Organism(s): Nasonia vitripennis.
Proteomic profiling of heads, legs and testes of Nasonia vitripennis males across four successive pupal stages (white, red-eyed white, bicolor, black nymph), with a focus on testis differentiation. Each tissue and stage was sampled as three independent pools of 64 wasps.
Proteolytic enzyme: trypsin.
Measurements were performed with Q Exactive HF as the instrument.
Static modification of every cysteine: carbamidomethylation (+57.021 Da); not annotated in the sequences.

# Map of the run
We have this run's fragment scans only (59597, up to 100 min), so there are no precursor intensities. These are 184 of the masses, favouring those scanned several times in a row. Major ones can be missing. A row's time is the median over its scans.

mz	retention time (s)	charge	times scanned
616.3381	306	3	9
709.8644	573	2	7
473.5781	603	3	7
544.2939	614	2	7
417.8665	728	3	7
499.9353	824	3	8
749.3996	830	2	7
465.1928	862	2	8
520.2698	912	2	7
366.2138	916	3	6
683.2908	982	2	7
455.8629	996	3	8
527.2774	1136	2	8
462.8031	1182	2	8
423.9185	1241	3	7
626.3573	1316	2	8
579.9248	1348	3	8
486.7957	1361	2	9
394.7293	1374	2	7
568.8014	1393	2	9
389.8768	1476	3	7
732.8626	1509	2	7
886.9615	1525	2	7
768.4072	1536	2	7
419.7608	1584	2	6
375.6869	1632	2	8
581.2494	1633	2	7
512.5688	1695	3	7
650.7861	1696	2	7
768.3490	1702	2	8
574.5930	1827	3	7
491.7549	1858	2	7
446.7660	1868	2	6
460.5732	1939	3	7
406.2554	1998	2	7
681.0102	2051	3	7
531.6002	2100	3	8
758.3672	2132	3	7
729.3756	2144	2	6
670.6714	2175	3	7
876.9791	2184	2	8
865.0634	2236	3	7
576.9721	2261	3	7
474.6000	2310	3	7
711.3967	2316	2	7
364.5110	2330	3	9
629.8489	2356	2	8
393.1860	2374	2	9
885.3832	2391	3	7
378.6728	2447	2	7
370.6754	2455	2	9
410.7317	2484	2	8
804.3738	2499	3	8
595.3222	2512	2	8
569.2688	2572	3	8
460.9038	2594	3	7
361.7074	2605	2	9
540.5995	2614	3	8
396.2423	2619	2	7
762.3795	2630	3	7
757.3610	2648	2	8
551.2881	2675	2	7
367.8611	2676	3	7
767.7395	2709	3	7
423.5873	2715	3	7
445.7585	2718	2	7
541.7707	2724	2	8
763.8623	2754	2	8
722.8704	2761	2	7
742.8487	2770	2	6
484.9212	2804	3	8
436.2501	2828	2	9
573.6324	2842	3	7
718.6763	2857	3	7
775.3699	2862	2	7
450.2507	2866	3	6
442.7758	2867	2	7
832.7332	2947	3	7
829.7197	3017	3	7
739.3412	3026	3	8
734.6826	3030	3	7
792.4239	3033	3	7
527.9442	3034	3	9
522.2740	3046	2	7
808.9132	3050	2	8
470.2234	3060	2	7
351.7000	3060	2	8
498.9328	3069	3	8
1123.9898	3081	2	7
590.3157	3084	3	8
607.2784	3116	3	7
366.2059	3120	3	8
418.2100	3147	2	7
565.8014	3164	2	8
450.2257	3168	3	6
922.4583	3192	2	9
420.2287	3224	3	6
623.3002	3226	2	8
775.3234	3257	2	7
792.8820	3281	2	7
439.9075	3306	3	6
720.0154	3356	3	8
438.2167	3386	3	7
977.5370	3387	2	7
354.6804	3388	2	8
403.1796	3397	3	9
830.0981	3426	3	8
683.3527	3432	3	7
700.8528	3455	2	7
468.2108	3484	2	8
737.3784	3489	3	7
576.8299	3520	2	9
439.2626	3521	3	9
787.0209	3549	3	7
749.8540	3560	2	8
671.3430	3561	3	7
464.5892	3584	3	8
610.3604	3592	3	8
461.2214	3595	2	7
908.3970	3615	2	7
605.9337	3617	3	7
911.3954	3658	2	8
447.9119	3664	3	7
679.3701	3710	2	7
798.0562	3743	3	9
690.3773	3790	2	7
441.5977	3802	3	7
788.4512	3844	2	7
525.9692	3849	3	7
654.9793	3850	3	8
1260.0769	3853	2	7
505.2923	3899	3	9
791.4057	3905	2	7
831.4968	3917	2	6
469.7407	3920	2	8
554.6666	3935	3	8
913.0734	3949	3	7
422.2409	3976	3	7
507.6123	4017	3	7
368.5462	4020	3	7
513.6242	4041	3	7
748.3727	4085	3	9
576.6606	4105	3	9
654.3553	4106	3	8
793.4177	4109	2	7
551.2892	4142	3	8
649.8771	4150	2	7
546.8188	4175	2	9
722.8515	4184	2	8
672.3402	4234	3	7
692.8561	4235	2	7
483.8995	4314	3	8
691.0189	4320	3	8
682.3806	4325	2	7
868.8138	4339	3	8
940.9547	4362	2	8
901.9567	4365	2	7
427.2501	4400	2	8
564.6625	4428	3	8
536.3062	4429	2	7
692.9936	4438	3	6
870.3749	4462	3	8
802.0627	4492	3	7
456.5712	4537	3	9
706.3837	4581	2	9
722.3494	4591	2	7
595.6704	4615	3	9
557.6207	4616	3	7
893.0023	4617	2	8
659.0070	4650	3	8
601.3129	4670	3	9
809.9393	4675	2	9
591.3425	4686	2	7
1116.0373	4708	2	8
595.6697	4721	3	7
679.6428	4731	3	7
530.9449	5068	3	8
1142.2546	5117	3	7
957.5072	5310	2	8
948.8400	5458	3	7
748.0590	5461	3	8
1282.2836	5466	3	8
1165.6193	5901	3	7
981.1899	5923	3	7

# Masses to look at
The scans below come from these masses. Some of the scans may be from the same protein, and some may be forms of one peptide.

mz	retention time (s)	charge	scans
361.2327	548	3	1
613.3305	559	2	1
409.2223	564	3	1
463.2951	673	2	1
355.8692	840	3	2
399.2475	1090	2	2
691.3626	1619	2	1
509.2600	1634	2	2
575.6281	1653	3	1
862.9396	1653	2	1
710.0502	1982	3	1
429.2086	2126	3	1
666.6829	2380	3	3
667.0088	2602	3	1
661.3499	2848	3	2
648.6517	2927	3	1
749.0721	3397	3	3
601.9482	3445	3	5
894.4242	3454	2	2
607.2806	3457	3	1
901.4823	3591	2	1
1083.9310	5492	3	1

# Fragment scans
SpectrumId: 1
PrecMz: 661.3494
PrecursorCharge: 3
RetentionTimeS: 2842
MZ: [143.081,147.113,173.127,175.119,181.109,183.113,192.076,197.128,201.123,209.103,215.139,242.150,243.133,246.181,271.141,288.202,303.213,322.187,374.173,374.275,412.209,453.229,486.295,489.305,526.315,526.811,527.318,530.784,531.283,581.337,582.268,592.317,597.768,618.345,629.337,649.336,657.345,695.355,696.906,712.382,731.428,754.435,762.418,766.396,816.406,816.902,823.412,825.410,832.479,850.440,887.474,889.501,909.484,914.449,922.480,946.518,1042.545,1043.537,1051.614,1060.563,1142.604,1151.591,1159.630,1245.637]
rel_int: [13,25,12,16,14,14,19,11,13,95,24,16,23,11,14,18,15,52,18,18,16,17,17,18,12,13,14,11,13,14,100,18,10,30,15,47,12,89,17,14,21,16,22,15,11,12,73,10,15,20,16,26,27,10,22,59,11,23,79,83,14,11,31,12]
Suggested sequence: AHIMEIQVNGGTIEDKVK 0.99
Fragment ions: 582.268 b5 | 209.103 b2 | 695.355 b6 | 1060.563 y10 | 823.412 b7 | 946.518 y9 | 322.187 b3 | 1159.630 y11 | 618.345 y5 | 889.501 y8 | 147.113 y1 | 215.139 internal TI | 243.133 internal EI | 1043.537 y10-17 | 922.480 b8 | 731.428 y6 | 374.173 internal IME | 374.275 y3 | 489.305 y4 | 453.229 b4 | 412.209 b7^2 | 887.474 y16^2 | 242.150 internal IQ | 832.479 y7 | 181.109 a2 | 1142.604 y11-17 | 271.141 internal VNG | 531.283 y10^2+i | 197.128 internal TI-18 | 1042.545 y10-18 | 530.784 y10^2 | 246.181 y2

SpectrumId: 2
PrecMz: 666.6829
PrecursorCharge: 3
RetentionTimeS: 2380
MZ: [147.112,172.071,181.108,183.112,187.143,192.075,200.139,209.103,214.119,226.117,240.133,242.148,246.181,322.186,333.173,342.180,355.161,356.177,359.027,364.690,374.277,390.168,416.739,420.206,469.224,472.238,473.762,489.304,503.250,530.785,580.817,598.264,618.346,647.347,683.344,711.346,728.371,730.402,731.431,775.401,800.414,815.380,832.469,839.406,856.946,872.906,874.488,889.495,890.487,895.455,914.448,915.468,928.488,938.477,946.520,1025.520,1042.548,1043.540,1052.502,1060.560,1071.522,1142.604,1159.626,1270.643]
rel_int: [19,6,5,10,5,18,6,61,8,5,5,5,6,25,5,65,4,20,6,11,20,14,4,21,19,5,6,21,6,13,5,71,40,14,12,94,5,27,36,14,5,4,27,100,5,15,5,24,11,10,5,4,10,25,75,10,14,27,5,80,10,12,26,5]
Relative to scan 1, the neutral mass is about 16.00 Da heavier. The peaks in common include that scan's y5, y6, y7, y8, y9, y10, y10^2 and y11. Shifted by that mass, divided by the ion's charge: scan 1's b4 to 469.224, b5 to 598.264, b6 to 711.346, b7 to 839.406, b7^2 to 420.206.
Suggested sequence: AHIM[Oxidation]EIQVNGGTIEDKVK 0.99
Fragment ions: 839.406 b7 | 711.346 b6 | 1060.560 y10 | 946.520 y9 | 598.264 b5 | 209.103 b2 | 618.346 y5 | 731.431 y6 | 1043.540 y10-17 | 832.469 y7 | 1159.626 y11 | 938.477 b8 | 322.186 b3 | 889.495 y8 | 489.304 y4 | 420.206 b7^2 | 356.177 b6^2 | 374.277 y3 | 469.224 b4 | 147.112 y1 | 647.347 b6-64 | 390.168 internal IM[Oxidation]E | 1042.548 y10-18 | 530.785 y10^2 | 1142.604 y11-17 | 214.119 internal VN | 172.071 internal NG | 473.762 y9^2 | 246.181 y2 | 503.250 internal IM[Oxidation]EI | 242.148 internal IQ | 181.108 a2 | 472.238 internal EDKV | 416.739 y7^2

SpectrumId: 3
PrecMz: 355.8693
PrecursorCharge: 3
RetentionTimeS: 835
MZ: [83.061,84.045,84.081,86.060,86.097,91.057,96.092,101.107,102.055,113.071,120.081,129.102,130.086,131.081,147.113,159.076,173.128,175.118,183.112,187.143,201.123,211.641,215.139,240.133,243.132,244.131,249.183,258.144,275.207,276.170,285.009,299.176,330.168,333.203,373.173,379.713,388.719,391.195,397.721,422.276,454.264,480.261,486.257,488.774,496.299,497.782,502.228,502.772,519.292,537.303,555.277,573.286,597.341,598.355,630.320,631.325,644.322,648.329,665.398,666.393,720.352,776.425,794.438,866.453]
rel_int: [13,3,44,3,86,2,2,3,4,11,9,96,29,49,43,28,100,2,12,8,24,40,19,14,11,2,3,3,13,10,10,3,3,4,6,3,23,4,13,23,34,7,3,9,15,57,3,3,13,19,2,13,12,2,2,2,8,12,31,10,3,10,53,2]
Suggested sequence: ASIEKDFKK 0.99
Fragment ions: 173.128 internal SI-28 | 129.102 y1-18 | 86.097 immonium L/I | 497.782 y8^2 | 794.438 y6 | 131.081 a2 | 84.081 immonium K-17 | 147.113 y1 | 211.641 y3^2 | 454.264 y7^2 | 665.398 y5 | 130.086 y1-17 | 159.076 b2 | 201.123 internal SI | 388.719 y6-18^2 | 422.276 y3 | 537.303 y4 | 215.139 internal IE-28 | 240.133 internal EK-18 | 275.207 y2 | 519.292 y4-18 | 397.721 y6^2 | 183.112 internal SI-18 | 243.132 internal IE | 776.425 y6-18 | 276.170 internal FK | 120.081 immonium F | 488.774 y8-18^2 | 644.322 b6 | 373.173 internal EKD | 102.055 immonium E | 333.203 y5^2 | 391.195 internal KDF | 486.257 internal IEKD | 258.144 internal EK | 84.045 immonium E-18 | 330.168 internal SIE | 101.107 immonium K | 244.131 internal KD

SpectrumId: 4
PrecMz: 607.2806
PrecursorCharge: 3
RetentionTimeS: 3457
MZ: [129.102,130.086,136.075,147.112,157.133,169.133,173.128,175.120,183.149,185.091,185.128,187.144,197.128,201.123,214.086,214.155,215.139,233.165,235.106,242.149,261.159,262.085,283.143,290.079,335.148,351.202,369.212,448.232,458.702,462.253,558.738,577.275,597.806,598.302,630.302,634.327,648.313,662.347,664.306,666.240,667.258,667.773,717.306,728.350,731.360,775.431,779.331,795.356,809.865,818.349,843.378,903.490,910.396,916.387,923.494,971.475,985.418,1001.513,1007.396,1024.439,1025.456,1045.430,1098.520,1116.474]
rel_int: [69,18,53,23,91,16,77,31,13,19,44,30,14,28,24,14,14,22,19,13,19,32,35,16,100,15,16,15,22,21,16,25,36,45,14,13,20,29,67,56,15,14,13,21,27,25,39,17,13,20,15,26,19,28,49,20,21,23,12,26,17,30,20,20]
Suggested sequence: ALTTVW[Dioxidation]AEHLSEDCR 0.90
Fragment ions: 335.148 y2 | 157.133 a2 | 666.240 y5 | 185.128 b2 | 779.331 y6 | 175.120 y1 | 1045.430 y8 | 916.387 y7 | 458.702 y7^2 | 1116.474 y9 | 818.349 y13^2 | 369.212 b4-18 | 558.738 y9^2 | 667.773 y10^2 | 717.306 y11^2

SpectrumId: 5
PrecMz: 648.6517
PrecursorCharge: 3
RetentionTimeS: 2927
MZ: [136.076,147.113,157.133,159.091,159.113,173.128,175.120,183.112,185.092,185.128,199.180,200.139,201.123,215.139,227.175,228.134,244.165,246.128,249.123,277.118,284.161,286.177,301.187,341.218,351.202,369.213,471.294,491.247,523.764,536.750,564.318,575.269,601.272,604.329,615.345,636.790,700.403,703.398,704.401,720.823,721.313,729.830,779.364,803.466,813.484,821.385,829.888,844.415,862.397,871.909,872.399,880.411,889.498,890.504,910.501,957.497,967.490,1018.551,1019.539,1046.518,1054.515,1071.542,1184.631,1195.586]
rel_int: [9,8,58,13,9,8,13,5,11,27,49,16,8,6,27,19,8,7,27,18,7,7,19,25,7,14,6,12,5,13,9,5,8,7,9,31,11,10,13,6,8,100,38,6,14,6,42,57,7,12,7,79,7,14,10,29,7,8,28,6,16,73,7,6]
Against scan 4, this peptide measures about 124.11 Da heavier. The peaks in common include that scan's b2 and y1. Moved by the same mass, divided by the ion's charge: scan 4's y10^2 to 729.830 (y11^2 here), y11^2 to 779.364 (y12^2 here), y13^2 to 880.411 (y14^2 here).
Suggested sequence: ALTTVWAEHLSEDCRR 0.99
Fragment ions: 729.830 y11^2 | 880.411 y14^2 | 157.133 a2 | 829.888 y13^2 | 779.364 y12^2 | 636.790 y10^2 | 185.128 b2 | 369.213 b4-18 | 536.750 y8^2 | 159.091 immonium W | 175.120 y1 | 491.247 y3 | 601.272 y9^2 | 173.128 internal TV-28 | 201.123 internal TV | 721.313 y11-17^2 | 286.177 b3 | 246.128 y3^2 | 215.139 internal LT | 720.823 y11-18^2 | 183.112 internal TV-18

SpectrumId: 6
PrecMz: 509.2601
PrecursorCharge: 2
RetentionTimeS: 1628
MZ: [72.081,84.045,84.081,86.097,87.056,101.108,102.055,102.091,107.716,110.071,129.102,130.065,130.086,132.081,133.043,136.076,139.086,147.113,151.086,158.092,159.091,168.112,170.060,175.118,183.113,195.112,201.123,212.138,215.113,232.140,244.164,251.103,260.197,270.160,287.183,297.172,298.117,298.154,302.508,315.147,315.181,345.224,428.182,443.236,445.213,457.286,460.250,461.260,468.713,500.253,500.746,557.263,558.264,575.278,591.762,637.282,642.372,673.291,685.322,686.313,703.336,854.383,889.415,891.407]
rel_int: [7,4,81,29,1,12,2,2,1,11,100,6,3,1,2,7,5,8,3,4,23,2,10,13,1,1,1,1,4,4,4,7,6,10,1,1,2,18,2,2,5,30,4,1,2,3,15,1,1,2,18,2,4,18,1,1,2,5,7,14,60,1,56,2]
Suggested sequence: KWQDDLGR 0.99
Fragment ions: 84.081 immonium K-17 | 703.336 y6 | 889.415 y7 | 345.224 y3 | 86.097 immonium L/I | 159.091 immonium W | 298.154 b2-17 | 575.278 y5 | 500.746 parent-17^2 | 460.250 y4 | 686.313 y6-17 | 175.118 y1 | 101.108 a1 | 685.322 y6-18 | 315.181 b2 | 673.291 b5 | 232.140 y2 | 158.092 y1-17 | 84.045 immonium Q-17 | 215.113 y2-17 | 558.264 b4 | 315.147 internal WQ | 445.213 y7^2 | 500.253 parent-18^2 | 557.263 y5-18 | 443.236 b3 | 287.183 a2 | 297.172 b2-18

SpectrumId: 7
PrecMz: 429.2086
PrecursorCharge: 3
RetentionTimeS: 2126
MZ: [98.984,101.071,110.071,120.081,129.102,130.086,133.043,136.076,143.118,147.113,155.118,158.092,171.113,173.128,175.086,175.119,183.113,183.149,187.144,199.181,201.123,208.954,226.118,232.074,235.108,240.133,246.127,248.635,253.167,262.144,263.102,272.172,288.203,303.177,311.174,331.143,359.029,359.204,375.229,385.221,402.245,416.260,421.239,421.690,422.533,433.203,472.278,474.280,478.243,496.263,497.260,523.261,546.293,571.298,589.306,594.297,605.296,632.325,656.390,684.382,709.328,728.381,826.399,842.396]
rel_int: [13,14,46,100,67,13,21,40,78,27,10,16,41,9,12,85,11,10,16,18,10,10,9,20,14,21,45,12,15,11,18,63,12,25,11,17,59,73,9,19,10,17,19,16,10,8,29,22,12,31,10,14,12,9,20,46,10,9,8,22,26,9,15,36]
Suggested sequence: VACIGAW[Dioxidation]HPSR 0.85
Fragment ions: 175.119 y1 | 143.118 a2 | 359.204 y3 | 110.071 immonium H | 171.113 b2 | 842.396 y7 | 496.263 y4 | 133.043 immonium C(cam) | 331.143 b3 | 158.092 y1-17 | 478.243 y8^2 | 248.635 y4^2

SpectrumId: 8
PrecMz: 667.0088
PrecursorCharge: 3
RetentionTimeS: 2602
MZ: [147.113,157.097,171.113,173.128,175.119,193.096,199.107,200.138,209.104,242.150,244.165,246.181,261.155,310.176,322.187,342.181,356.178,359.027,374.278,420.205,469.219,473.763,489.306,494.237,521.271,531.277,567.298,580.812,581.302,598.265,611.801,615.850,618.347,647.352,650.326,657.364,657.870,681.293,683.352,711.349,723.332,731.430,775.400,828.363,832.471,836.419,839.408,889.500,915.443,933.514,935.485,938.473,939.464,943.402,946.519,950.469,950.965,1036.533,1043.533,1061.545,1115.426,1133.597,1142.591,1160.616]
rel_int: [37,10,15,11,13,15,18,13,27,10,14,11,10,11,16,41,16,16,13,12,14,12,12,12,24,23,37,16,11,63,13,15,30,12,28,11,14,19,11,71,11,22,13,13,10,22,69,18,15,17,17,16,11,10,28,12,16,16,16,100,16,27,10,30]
Relative to scan 2, the neutral mass is about 0.98 Da heavier. The peaks in common include that scan's y3, y4, y5, y6, y7, y8, y9 and y9^2. Moved by the same mass, divided by the ion's charge: that scan's y10 to 1061.545, y10^2 to 531.277, y11 to 1160.616.
Suggested sequence: AHIM[Oxidation]EIQVN[Deamidated]GGTIEDKVK 0.99
Fragment ions: 1061.545 y10 | 711.349 b6 | 839.408 b7 | 598.265 b5 | 147.113 y1 | 618.347 y5 | 1160.616 y11 | 946.519 y9 | 209.104 b2 | 531.277 y10^2 | 731.430 y6 | 889.500 y8 | 580.812 y11^2 | 322.187 b3 | 1043.533 y10-18 | 938.473 b8 | 356.178 b6^2 | 469.219 b4 | 374.278 y3 | 489.306 y4 | 647.352 b6-64 | 473.763 y9^2 | 420.205 b7^2 | 683.352 a6 | 246.181 y2 | 832.471 y7 | 242.150 internal IQ

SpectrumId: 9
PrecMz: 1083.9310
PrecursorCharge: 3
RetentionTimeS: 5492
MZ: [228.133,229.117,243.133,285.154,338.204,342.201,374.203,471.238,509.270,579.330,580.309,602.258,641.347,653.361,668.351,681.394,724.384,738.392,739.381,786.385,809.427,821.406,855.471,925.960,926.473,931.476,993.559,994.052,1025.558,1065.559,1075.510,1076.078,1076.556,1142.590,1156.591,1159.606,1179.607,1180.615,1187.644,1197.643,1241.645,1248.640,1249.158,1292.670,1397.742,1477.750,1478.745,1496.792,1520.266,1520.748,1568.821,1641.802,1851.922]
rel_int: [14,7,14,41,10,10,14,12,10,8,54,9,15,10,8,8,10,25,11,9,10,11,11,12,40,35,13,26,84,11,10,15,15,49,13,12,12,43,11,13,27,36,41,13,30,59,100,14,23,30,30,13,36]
Suggested sequence: EIVEAVTILETPPM[Oxidation]IVVGVVGYIETPHGLR via the M+2 peak 0.85
Fragment ions: 1025.558 y19^2 | 1142.590 y10 | 1397.742 y13 | 1241.645 y11 | 994.052 y19-64^2+i | 641.347 b6 | 1076.078 y20^2 | 1496.792 y14 | 243.133 b2 | 993.559 y19-64^2 | 471.238 b4 | 855.471 b8 | 653.361 internal PPM[Oxidation]IVV | 724.384 b7-18 | 342.201 b3 | 809.427 y7 | 579.330 y5

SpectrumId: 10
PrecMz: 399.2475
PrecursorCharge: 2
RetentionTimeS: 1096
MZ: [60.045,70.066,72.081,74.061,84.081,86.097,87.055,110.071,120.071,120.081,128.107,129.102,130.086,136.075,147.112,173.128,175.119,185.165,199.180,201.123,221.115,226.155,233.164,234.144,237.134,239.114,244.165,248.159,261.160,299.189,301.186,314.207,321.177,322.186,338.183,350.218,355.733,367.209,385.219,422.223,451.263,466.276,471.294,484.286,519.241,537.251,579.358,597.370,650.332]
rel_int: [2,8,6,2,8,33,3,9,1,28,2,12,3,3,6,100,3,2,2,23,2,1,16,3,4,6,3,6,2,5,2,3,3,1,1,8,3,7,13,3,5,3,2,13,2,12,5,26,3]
Suggested sequence: SLLVHTK 0.90
Fragment ions: 173.128 a2 | 86.097 immonium L/I | 597.370 y5 | 201.123 b2 | 385.219 y3 | 484.286 y4 | 129.102 y1-18 | 110.071 immonium H | 350.218 internal LVH | 84.081 immonium K-17 | 367.209 y3-18 | 147.112 y1 | 72.081 immonium V | 248.159 y2 | 239.114 internal HT | 451.263 internal LVHT | 579.358 y5-18 | 299.189 y5^2 | 237.134 internal VH | 314.207 b3 | 355.733 y6^2 | 466.276 y4-18 | 130.086 y1-17 | 60.045 a1 | 74.061 immonium T | 338.183 internal VHT
Probable second peptide in the scan: FIDTSSK [z=2] - 234.144 y2 | 261.160 b2 | 321.177 y3 | 422.223 y4 | 537.251 y5 | 650.332 y6

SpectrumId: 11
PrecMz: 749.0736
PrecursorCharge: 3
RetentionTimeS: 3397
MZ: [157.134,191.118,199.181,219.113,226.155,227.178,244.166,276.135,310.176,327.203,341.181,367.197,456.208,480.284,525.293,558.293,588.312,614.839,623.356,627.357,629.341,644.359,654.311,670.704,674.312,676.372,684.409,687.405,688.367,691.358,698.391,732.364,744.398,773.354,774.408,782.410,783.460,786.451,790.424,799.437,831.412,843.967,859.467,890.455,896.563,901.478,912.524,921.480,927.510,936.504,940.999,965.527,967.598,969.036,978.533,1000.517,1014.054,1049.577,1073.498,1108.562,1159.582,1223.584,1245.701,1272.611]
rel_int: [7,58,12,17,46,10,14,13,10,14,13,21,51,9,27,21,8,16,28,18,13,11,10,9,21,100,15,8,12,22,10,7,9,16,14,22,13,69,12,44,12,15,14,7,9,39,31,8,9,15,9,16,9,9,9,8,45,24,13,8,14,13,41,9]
Suggested sequence: AFPKDDPTKPVHLTAFIGYK 0.99
Fragment ions: 676.372 y18^3 | 786.451 y14^2 | 191.118 a2 | 456.208 internal PKDD | 226.155 internal PK | 1014.054 y18^2 | 799.437 y7 | 1245.701 y11 | 901.478 y16^2 | 912.524 y8 | 623.356 y11^2 | 525.293 y9^2 | 1049.577 y9 | 782.410 y7-17 | 674.312 b6 | 367.197 y3 | 627.357 y5 | 219.113 b2 | 965.527 y17^2 | 614.839 y11-17^2 | 843.967 y15^2 | 327.203 internal PTK | 774.408 b14^2 | 341.181 y6-17^2 | 654.311 internal PKDDPT | 698.391 y6 | 310.176 y2 | 480.284 y4 | 1000.517 b9 | 687.405 y12^2

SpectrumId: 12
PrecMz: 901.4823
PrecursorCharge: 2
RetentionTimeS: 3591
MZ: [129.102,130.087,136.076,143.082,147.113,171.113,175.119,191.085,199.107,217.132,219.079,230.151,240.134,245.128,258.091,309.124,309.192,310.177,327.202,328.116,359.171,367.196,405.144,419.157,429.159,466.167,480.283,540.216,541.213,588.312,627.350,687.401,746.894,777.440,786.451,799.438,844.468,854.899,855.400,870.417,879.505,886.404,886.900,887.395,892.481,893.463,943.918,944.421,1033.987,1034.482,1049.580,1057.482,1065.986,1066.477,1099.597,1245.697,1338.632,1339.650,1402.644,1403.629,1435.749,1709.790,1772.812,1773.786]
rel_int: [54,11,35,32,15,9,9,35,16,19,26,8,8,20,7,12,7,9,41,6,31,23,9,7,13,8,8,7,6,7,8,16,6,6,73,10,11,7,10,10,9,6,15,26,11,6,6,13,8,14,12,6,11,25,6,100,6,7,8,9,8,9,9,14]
Compared with scan 11, the neutral mass is about 443.25 Da lighter. The peaks in common include scan 11's y3, y4, y5, y7, y9, y11, y12^2 and y14^2.
Suggested sequence: DDPTKPVHLTAFIGYK 0.99
Fragment ions: 1245.697 y11 | 786.451 y14^2 | 129.102 y1-18 | 327.202 internal PTK | 136.076 immonium Y | 367.196 y3 | 687.401 y12^2 | 147.113 y1 | 429.159 b4 | 1049.580 y9 | 892.481 parent-18^2 | 130.087 y1-17 | 799.438 y7 | 310.177 y2 | 1435.749 b13 | 480.283 y4 | 627.350 y5 | 309.192 internal PTK-18 | 588.312 b11^2 | 328.116 b3 | 746.894 b14^2 | 777.440 y14-18^2

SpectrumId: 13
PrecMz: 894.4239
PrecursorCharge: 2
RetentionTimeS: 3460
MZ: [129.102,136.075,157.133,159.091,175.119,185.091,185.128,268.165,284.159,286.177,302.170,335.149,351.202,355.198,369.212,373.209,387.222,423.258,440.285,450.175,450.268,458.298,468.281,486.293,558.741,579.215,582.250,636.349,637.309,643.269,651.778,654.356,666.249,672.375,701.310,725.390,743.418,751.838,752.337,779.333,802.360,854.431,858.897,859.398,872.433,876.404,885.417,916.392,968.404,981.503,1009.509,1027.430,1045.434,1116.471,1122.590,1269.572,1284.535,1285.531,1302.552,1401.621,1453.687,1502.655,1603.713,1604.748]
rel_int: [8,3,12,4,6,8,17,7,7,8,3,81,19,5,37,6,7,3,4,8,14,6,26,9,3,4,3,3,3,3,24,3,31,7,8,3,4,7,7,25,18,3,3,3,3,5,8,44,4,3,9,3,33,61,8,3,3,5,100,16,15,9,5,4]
Against scan 4, the neutral mass is about 31.99 Da lighter. The peaks in common include that scan's y1, y2, y5, y6, y7, y8, y9 and y9^2. Moved by the same mass, divided by the ion's charge: that scan's y10^2 to 651.778, y11^2 to 701.310, y13^2 to 802.360.
Suggested sequence: ALTTVWAEHLSEDCR 0.99
Fragment ions: 1302.552 y10 | 335.149 y2 | 1116.471 y9 | 916.392 y7 | 369.212 b4-18 | 1045.434 y8 | 666.249 y5 | 468.281 b5-18 | 779.333 y6 | 651.778 y10^2 | 802.360 y13^2 | 185.128 b2 | 1401.621 y11 | 1453.687 b13 | 157.133 a2 | 1009.509 b9 | 486.293 b5 | 1502.655 y12 | 1122.590 b10 | 450.175 y3 | 885.417 parent-18^2 | 286.177 b3 | 701.310 y11^2 | 284.159 internal TTV-18 | 268.165 b3-18 | 752.337 y12^2+i | 751.838 y12^2 | 387.222 b4 | 672.375 b6 | 175.119 y1 | 458.298 a5 | 1603.713 y13 | 1285.531 y10-17 | 579.215 y4 | 159.091 immonium W | 654.356 b6-18 | 1027.430 y8-18 | 859.398 y14^2+i | 1284.535 y10-18 | 643.269 y10-17^2 | 558.741 y9^2 | 725.390 b7-18 | 302.170 internal TTV | 858.897 y14^2 | 854.431 b8-18

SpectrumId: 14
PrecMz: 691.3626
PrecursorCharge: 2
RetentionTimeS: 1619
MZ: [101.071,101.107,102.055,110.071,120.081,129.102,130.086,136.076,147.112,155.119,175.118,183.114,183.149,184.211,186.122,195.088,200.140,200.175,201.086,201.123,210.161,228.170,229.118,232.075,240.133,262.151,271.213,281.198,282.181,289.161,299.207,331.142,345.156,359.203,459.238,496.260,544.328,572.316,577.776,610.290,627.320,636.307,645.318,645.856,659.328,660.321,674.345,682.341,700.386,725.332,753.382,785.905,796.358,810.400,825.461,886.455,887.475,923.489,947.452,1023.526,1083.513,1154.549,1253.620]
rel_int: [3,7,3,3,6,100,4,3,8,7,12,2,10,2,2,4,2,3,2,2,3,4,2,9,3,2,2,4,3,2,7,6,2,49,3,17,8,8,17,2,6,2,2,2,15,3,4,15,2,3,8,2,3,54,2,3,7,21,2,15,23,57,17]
Against scan 7, this peptide measures about 96.11 Da heavier. Shared peaks include that scan's y1, y3 and y4.
Suggested sequence: KVACIGAWHPSR 0.99
Fragment ions: 1154.549 y10 | 810.400 y7 | 359.203 y3 | 1083.513 y9 | 923.489 y8 | 577.776 y10^2 | 496.260 y4 | 1253.620 y11 | 1023.526 b9 | 682.341 y5 | 175.118 y1 | 232.075 internal AC | 753.382 y6 | 544.328 a5 | 572.316 b5 | 101.107 a1 | 299.207 b3 | 331.142 internal VAC | 627.320 y11^2 | 228.170 b2 | 281.198 b3-18 | 110.071 immonium H | 459.238 b4 | 886.455 b8 | 210.161 b2-18 | 200.175 a2 | 282.181 b3-17 | 271.213 a3 | 700.386 b7 | 262.151 y2 | 345.156 internal ACI

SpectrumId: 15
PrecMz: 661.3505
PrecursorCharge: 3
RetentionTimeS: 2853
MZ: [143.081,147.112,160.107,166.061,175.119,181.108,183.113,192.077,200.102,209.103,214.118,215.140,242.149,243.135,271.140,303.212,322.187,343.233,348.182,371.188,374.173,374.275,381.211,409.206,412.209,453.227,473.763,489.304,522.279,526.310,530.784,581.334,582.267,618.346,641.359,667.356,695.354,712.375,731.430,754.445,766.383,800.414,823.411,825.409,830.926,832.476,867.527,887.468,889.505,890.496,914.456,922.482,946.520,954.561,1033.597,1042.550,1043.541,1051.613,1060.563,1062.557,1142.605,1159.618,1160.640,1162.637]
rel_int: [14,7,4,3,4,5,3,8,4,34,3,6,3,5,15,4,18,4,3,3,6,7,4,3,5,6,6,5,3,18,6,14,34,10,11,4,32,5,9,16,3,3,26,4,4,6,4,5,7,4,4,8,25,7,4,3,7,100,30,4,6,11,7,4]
The same precursor as scan 1 and at about the same time. The peaks in common include that scan's y6, y7, y8, y9, y10, y10^2, y11 and y16^2.
Suggested sequence: AHIMEIQVNGGTIEDKVK 0.99
Fragment ions: 209.103 b2 | 582.267 b5 | 695.354 b6 | 1060.563 y10 | 823.411 b7 | 946.520 y9 | 322.187 b3 | 271.140 internal VNG | 1159.618 y11 | 618.346 y5 | 731.430 y6 | 922.482 b8 | 889.505 y8 | 1043.541 y10-17 | 147.112 y1 | 374.275 y3 | 215.140 internal TI | 374.173 internal IME | 453.227 b4 | 1142.605 y11-17 | 530.784 y10^2 | 832.476 y7 | 473.763 y9^2 | 887.468 y16^2 | 412.209 b7^2 | 489.304 y4 | 181.108 a2 | 243.135 internal EI | 667.356 a6 | 830.926 y15^2 | 242.149 internal IQ | 1042.550 y10-18 | 522.279 y10-17^2 | 348.182 b6^2 | 214.118 internal VN

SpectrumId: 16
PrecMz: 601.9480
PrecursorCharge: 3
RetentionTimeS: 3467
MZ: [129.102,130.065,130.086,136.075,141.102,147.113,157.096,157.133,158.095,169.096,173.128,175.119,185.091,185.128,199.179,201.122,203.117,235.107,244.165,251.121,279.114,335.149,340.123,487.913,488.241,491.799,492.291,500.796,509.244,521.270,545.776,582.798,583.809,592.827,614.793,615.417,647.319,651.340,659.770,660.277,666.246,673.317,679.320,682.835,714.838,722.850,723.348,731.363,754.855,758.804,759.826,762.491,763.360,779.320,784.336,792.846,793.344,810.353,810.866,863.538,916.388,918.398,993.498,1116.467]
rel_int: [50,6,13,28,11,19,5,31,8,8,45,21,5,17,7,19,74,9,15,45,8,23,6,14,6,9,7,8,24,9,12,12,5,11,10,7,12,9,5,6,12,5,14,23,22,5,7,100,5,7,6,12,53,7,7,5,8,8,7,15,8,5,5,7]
Against scan 13, this peptide measures about 15.99 Da heavier. The peaks in common include that scan's b2, y1, y2, y5, y6, y7 and y9. Shifted by that mass, divided by the ion's charge: scan 13's y10^2 to 659.770, y12^2 to 759.826, y13^2 to 810.353.
Suggested sequence: ALTTVW[Oxidation]AEHLSEDCR 0.90
Fragment ions: 157.133 a2 | 335.149 y2 | 175.119 y1 | 185.128 b2 | 666.246 y5 | 158.095 y1-17 | 916.388 y7 | 810.353 y13^2 | 1116.467 y9 | 779.320 y6 | 660.277 y10^2+i | 759.826 y12^2 | 659.770 y10^2

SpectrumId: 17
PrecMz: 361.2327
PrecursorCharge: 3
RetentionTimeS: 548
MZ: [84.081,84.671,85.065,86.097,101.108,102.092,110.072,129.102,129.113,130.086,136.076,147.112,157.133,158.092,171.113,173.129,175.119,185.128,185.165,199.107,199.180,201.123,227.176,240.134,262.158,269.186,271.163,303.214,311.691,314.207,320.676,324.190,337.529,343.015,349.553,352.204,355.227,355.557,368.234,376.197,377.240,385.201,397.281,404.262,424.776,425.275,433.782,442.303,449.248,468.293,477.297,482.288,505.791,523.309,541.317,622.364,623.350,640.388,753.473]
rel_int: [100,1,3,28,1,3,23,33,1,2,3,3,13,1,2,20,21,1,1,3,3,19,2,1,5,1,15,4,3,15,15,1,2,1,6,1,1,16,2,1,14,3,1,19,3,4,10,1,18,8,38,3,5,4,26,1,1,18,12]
Suggested sequence: KSLLVHTKR 0.99
Fragment ions: 84.081 immonium K-17 | 477.297 y8^2 | 86.097 immonium L/I | 541.317 y4 | 110.072 immonium H | 175.119 y1 | 173.129 internal SL-28 | 404.262 y3 | 201.123 internal SL | 640.388 y5 | 355.557 parent-17^3 | 314.207 internal SLL | 271.163 y4^2 | 377.240 y6^2 | 753.473 y6 | 433.782 y7^2 | 468.293 y8-18^2 | 262.158 y4-18^2 | 425.275 b4-17 | 303.214 y2 | 523.309 y4-18 | 311.691 y5-18^2 | 424.776 y7-18^2 | 199.180 internal LL-28 | 199.107 b2-17 | 227.176 internal LL | 368.234 y6-18^2 | 129.113 immonium R | 442.303 b4 | 101.108 a1 | 355.227 parent-18^3 | 158.092 y1-17

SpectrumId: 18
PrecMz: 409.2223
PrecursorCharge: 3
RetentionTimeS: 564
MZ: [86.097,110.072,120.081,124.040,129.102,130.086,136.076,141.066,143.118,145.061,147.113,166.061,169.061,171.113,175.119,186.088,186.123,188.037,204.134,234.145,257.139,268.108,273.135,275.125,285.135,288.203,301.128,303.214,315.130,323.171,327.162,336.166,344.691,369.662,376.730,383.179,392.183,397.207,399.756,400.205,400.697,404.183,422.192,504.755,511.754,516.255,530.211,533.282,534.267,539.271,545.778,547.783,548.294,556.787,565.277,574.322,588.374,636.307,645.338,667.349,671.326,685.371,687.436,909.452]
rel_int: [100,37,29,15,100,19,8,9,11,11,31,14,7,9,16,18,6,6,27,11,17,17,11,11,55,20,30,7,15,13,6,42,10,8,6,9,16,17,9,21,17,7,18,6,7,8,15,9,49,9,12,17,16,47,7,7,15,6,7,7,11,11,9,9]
Suggested sequence: IGQEIHTKDGK 0.99
Fragment ions: 86.097 immonium L/I | 129.102 y1-18 | 556.787 y10^2 | 110.072 immonium H | 147.113 y1 | 204.134 y2 | 130.086 y1-17 | 547.783 y10-18^2 | 315.130 internal GQE | 143.118 a2 | 171.113 b2 | 667.349 y6-18 | 186.123 y2-18

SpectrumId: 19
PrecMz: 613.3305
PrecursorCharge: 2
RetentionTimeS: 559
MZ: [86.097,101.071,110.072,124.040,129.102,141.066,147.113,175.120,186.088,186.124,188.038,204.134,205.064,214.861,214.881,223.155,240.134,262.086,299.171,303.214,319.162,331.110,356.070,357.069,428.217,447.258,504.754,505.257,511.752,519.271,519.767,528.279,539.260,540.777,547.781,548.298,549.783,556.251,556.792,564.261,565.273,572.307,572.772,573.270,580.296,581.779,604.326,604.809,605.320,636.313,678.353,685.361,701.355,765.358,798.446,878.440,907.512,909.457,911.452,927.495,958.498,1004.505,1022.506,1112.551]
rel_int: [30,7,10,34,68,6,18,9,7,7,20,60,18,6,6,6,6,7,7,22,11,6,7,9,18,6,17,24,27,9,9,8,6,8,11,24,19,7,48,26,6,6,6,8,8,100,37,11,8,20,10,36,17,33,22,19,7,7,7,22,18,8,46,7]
The same neutral mass as scan 18, in a different charge state and at about the same time. Recurring here: scan 18's y1, y2 and y10^2.
Suggested sequence: IGQEIHTKDGK 0.99
Fragment ions: 129.102 y1-18 | 204.134 y2 | 556.792 y10^2 | 604.326 parent-18^2 | 685.361 y6 | 86.097 immonium L/I | 548.298 y5 | 798.446 y7 | 927.495 y8 | 428.217 b4 | 147.113 y1 | 547.781 y10-18^2 | 319.162 y3 | 604.809 parent-17^2 | 110.072 immonium H | 678.353 b6 | 519.767 y9-17^2 | 519.271 y9-18^2 | 528.279 y9^2 | 1004.505 b9-18 | 299.171 b3 | 907.512 b8 | 186.124 y2-18 | 1112.551 y10 | 101.071 immonium Q | 447.258 y4
Probable second peptide in the scan: GM[Oxidation]GSIEAM[Oxidation]DRK [z=2] - 205.064 b2 | 262.086 b3 | 303.214 y2 | 565.273 y4 | 636.313 y5 | 765.358 y6 | 878.440 y7

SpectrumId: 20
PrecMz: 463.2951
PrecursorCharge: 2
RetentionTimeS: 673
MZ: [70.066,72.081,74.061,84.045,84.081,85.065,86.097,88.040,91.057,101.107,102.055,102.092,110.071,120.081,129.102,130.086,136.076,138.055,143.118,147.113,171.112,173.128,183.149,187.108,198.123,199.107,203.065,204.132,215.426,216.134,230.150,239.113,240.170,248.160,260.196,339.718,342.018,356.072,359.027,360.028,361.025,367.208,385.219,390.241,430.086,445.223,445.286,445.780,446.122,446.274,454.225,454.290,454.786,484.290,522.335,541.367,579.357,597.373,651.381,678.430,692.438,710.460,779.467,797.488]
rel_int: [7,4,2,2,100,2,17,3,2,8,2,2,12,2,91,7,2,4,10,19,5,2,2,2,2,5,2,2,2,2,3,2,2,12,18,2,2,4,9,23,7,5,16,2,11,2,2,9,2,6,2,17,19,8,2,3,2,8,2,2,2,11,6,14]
Compared with scan 10, this peptide measures about 128.10 Da heavier. The peaks in common include scan 10's y1, y2, y3, y4 and y5.
Suggested sequence: KSLLVHTK 0.99
Fragment ions: 84.081 immonium K-17 | 129.102 y1-18 | 147.113 y1 | 454.786 parent-17^2 | 454.290 parent-18^2 | 86.097 immonium L/I | 385.219 y3 | 797.488 y7 | 110.071 immonium H | 248.160 y2 | 710.460 y6 | 484.290 y4 | 101.107 a1 | 597.373 y5 | 130.086 y1-17 | 199.107 b2-17 | 367.208 y3-18 | 72.081 immonium V | 230.150 y2-18 | 541.367 b5 | 216.134 b2 | 74.061 immonium T | 678.430 b6 | 198.123 b2-18 | 579.357 y5-18 | 692.438 y6-18 | 390.241 b7^2 | 339.718 b6^2

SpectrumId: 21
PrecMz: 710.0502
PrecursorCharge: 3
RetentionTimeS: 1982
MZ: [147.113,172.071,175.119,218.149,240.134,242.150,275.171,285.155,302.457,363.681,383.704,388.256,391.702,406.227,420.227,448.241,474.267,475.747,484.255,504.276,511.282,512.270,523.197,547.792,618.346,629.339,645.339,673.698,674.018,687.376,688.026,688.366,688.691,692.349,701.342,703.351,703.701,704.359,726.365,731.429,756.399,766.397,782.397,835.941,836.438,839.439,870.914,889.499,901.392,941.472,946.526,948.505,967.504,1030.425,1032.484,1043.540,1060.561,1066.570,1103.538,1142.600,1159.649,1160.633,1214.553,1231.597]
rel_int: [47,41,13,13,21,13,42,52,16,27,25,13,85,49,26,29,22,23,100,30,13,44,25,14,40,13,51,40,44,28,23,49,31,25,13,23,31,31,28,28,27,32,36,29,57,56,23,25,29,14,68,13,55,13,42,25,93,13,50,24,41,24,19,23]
Suggested sequence: KAHIM[Oxidation]EIQVNGGTIEDKVK via the M+2 peak 0.98
Fragment ions: 484.255 b8^2 | 1060.561 y10 | 946.526 y9 | 839.439 b7 | 967.504 b8 | 147.113 y1 | 618.346 y5 | 703.701 parent-17^3 | 731.429 y6 | 726.365 b6 | 363.681 b6^2 | 756.399 y14-18^2 | 420.227 b7^2 | 889.499 y8 | 1043.540 y10-17 | 1142.600 y11-17 | 475.747 b8-17^2 | 1066.570 b9

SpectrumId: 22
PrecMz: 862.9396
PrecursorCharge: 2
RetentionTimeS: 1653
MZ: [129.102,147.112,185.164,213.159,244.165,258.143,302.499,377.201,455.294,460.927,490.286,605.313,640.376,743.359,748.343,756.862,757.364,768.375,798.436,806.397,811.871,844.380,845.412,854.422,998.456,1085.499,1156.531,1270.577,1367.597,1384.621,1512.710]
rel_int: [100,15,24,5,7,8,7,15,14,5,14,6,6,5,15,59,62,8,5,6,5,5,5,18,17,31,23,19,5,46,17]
Suggested sequence: IVKNNASTEYDLTEK 0.99
Fragment ions: 129.102 y1-18 | 757.364 y13^2+i | 756.862 y13^2 | 1384.621 y12 | 1085.499 y9 | 185.164 a2 | 1156.531 y10 | 1270.577 y11 | 854.422 parent-17^2 | 998.456 y8 | 1512.710 y13 | 377.201 y3 | 147.112 y1 | 748.343 y13-17^2 | 490.286 y4 | 455.294 b4 | 768.375 y6 | 258.143 y2-18 | 605.313 y5 | 640.376 b6 | 806.397 y14^2 | 213.159 b2 | 1367.597 y12-17

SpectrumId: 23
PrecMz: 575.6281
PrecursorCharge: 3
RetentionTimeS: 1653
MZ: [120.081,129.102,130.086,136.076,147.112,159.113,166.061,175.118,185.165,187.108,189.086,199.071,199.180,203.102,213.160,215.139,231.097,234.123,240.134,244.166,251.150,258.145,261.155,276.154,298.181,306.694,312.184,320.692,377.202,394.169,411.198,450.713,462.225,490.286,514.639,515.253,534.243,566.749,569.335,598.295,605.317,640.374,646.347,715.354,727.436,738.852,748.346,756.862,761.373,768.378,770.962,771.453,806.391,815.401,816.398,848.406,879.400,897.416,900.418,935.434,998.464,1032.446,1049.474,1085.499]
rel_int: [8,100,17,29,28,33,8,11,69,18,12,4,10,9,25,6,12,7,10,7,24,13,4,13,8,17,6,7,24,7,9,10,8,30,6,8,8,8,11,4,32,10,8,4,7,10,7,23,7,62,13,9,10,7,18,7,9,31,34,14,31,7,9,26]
Same neutral mass as scan 22, at another charge and at about the same time. Shared peaks include that scan's y3, y4, y5, y6, y8, y9, y13^2 and y14^2.
Suggested sequence: IVKNNASTEYDLTEK 0.99
Fragment ions: 129.102 y1-18 | 185.165 a2 | 768.378 y6 | 605.317 y5 | 998.464 y8 | 897.416 y7 | 490.286 y4 | 136.076 immonium Y | 147.112 y1 | 1085.499 y9 | 213.160 b2 | 377.202 y3 | 756.862 y13^2 | 130.086 y1-17 | 276.154 y2 | 258.145 y2-18 | 189.086 internal ST | 231.097 internal TE | 569.335 b5 | 640.374 b6 | 806.391 y14^2 | 203.102 internal TE-28 | 879.400 y7-18 | 534.243 y9-18^2 | 320.692 b6^2 | 748.346 y13-17^2 | 215.139 internal LT | 312.184 b6-17^2

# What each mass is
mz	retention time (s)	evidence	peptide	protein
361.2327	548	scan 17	KSLLVHTKR	60S ribosomal protein L3 (A0A7M7HF12)
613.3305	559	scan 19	IGQEIHTKDGK	60S ribosomal protein L3 (A0A7M7HF12)
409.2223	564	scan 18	IGQEIHTKDGK	60S ribosomal protein L3 (A0A7M7HF12)
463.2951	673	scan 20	KSLLVHTK	60S ribosomal protein L3 (A0A7M7HF12)
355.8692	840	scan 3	ASIEKDFKK	60S ribosomal protein L3 (A0A7M7HF12)
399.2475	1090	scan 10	SLLVHTK	60S ribosomal protein L3 (A0A7M7HF12)
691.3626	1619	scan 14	KVACIGAWHPSR	60S ribosomal protein L3 (A0A7M7HF12)
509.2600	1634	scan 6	KWQDDLGR	60S ribosomal protein L3 (A0A7M7HF12)
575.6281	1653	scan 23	IVKNNASTEYDLTEK	60S ribosomal protein L3 (A0A7M7HF12)
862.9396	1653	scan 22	IVKNNASTEYDLTEK	60S ribosomal protein L3 (A0A7M7HF12)
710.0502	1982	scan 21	KAHIM[Oxidation]EIQVNGGTIEDKVK via the M+2 peak	60S ribosomal protein L3 (A0A7M7HF12)
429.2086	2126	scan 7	VACIGAW[Dioxidation]HPSR	60S ribosomal protein L3 (A0A7M7HF12)
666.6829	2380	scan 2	AHIM[Oxidation]EIQVNGGTIEDKVK	60S ribosomal protein L3 (A0A7M7HF12)
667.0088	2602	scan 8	AHIM[Oxidation]EIQVN[Deamidated]GGTIEDKVK	60S ribosomal protein L3 (A0A7M7HF12)
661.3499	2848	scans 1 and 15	AHIMEIQVNGGTIEDKVK	60S ribosomal protein L3 (A0A7M7HF12)
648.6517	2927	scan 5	ALTTVWAEHLSEDCRR	60S ribosomal protein L3 (A0A7M7HF12)
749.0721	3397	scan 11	AFPKDDPTKPVHLTAFIGYK	60S ribosomal protein L3 (A0A7M7HF12)
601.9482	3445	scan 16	ALTTVW[Oxidation]AEHLSEDCR	60S ribosomal protein L3 (A0A7M7HF12)
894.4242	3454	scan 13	ALTTVWAEHLSEDCR	60S ribosomal protein L3 (A0A7M7HF12)
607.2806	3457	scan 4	ALTTVW[Dioxidation]AEHLSEDCR	60S ribosomal protein L3 (A0A7M7HF12)
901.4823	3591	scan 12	DDPTKPVHLTAFIGYK	60S ribosomal protein L3 (A0A7M7HF12)
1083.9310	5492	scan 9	EIVEAVTILETPPM[Oxidation]IVVGVVGYIETPHGLR via the M+2 peak	60S ribosomal protein L3 (A0A7M7HF12)

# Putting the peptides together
- Scans 1, 2, 3, 4, 5, 6, 7, 8, 9, 10, 11, 12, 13, 14, 15, 16, 17, 18, 19, 20, 21, 22 and 23: 16 peptides of 60S ribosomal protein L3 (A0A7M7HF12). These scans cover residues 18-37, 58-103, 123-139, 164-182, 237-248, 274-299 and 336-344 of its 406 residues.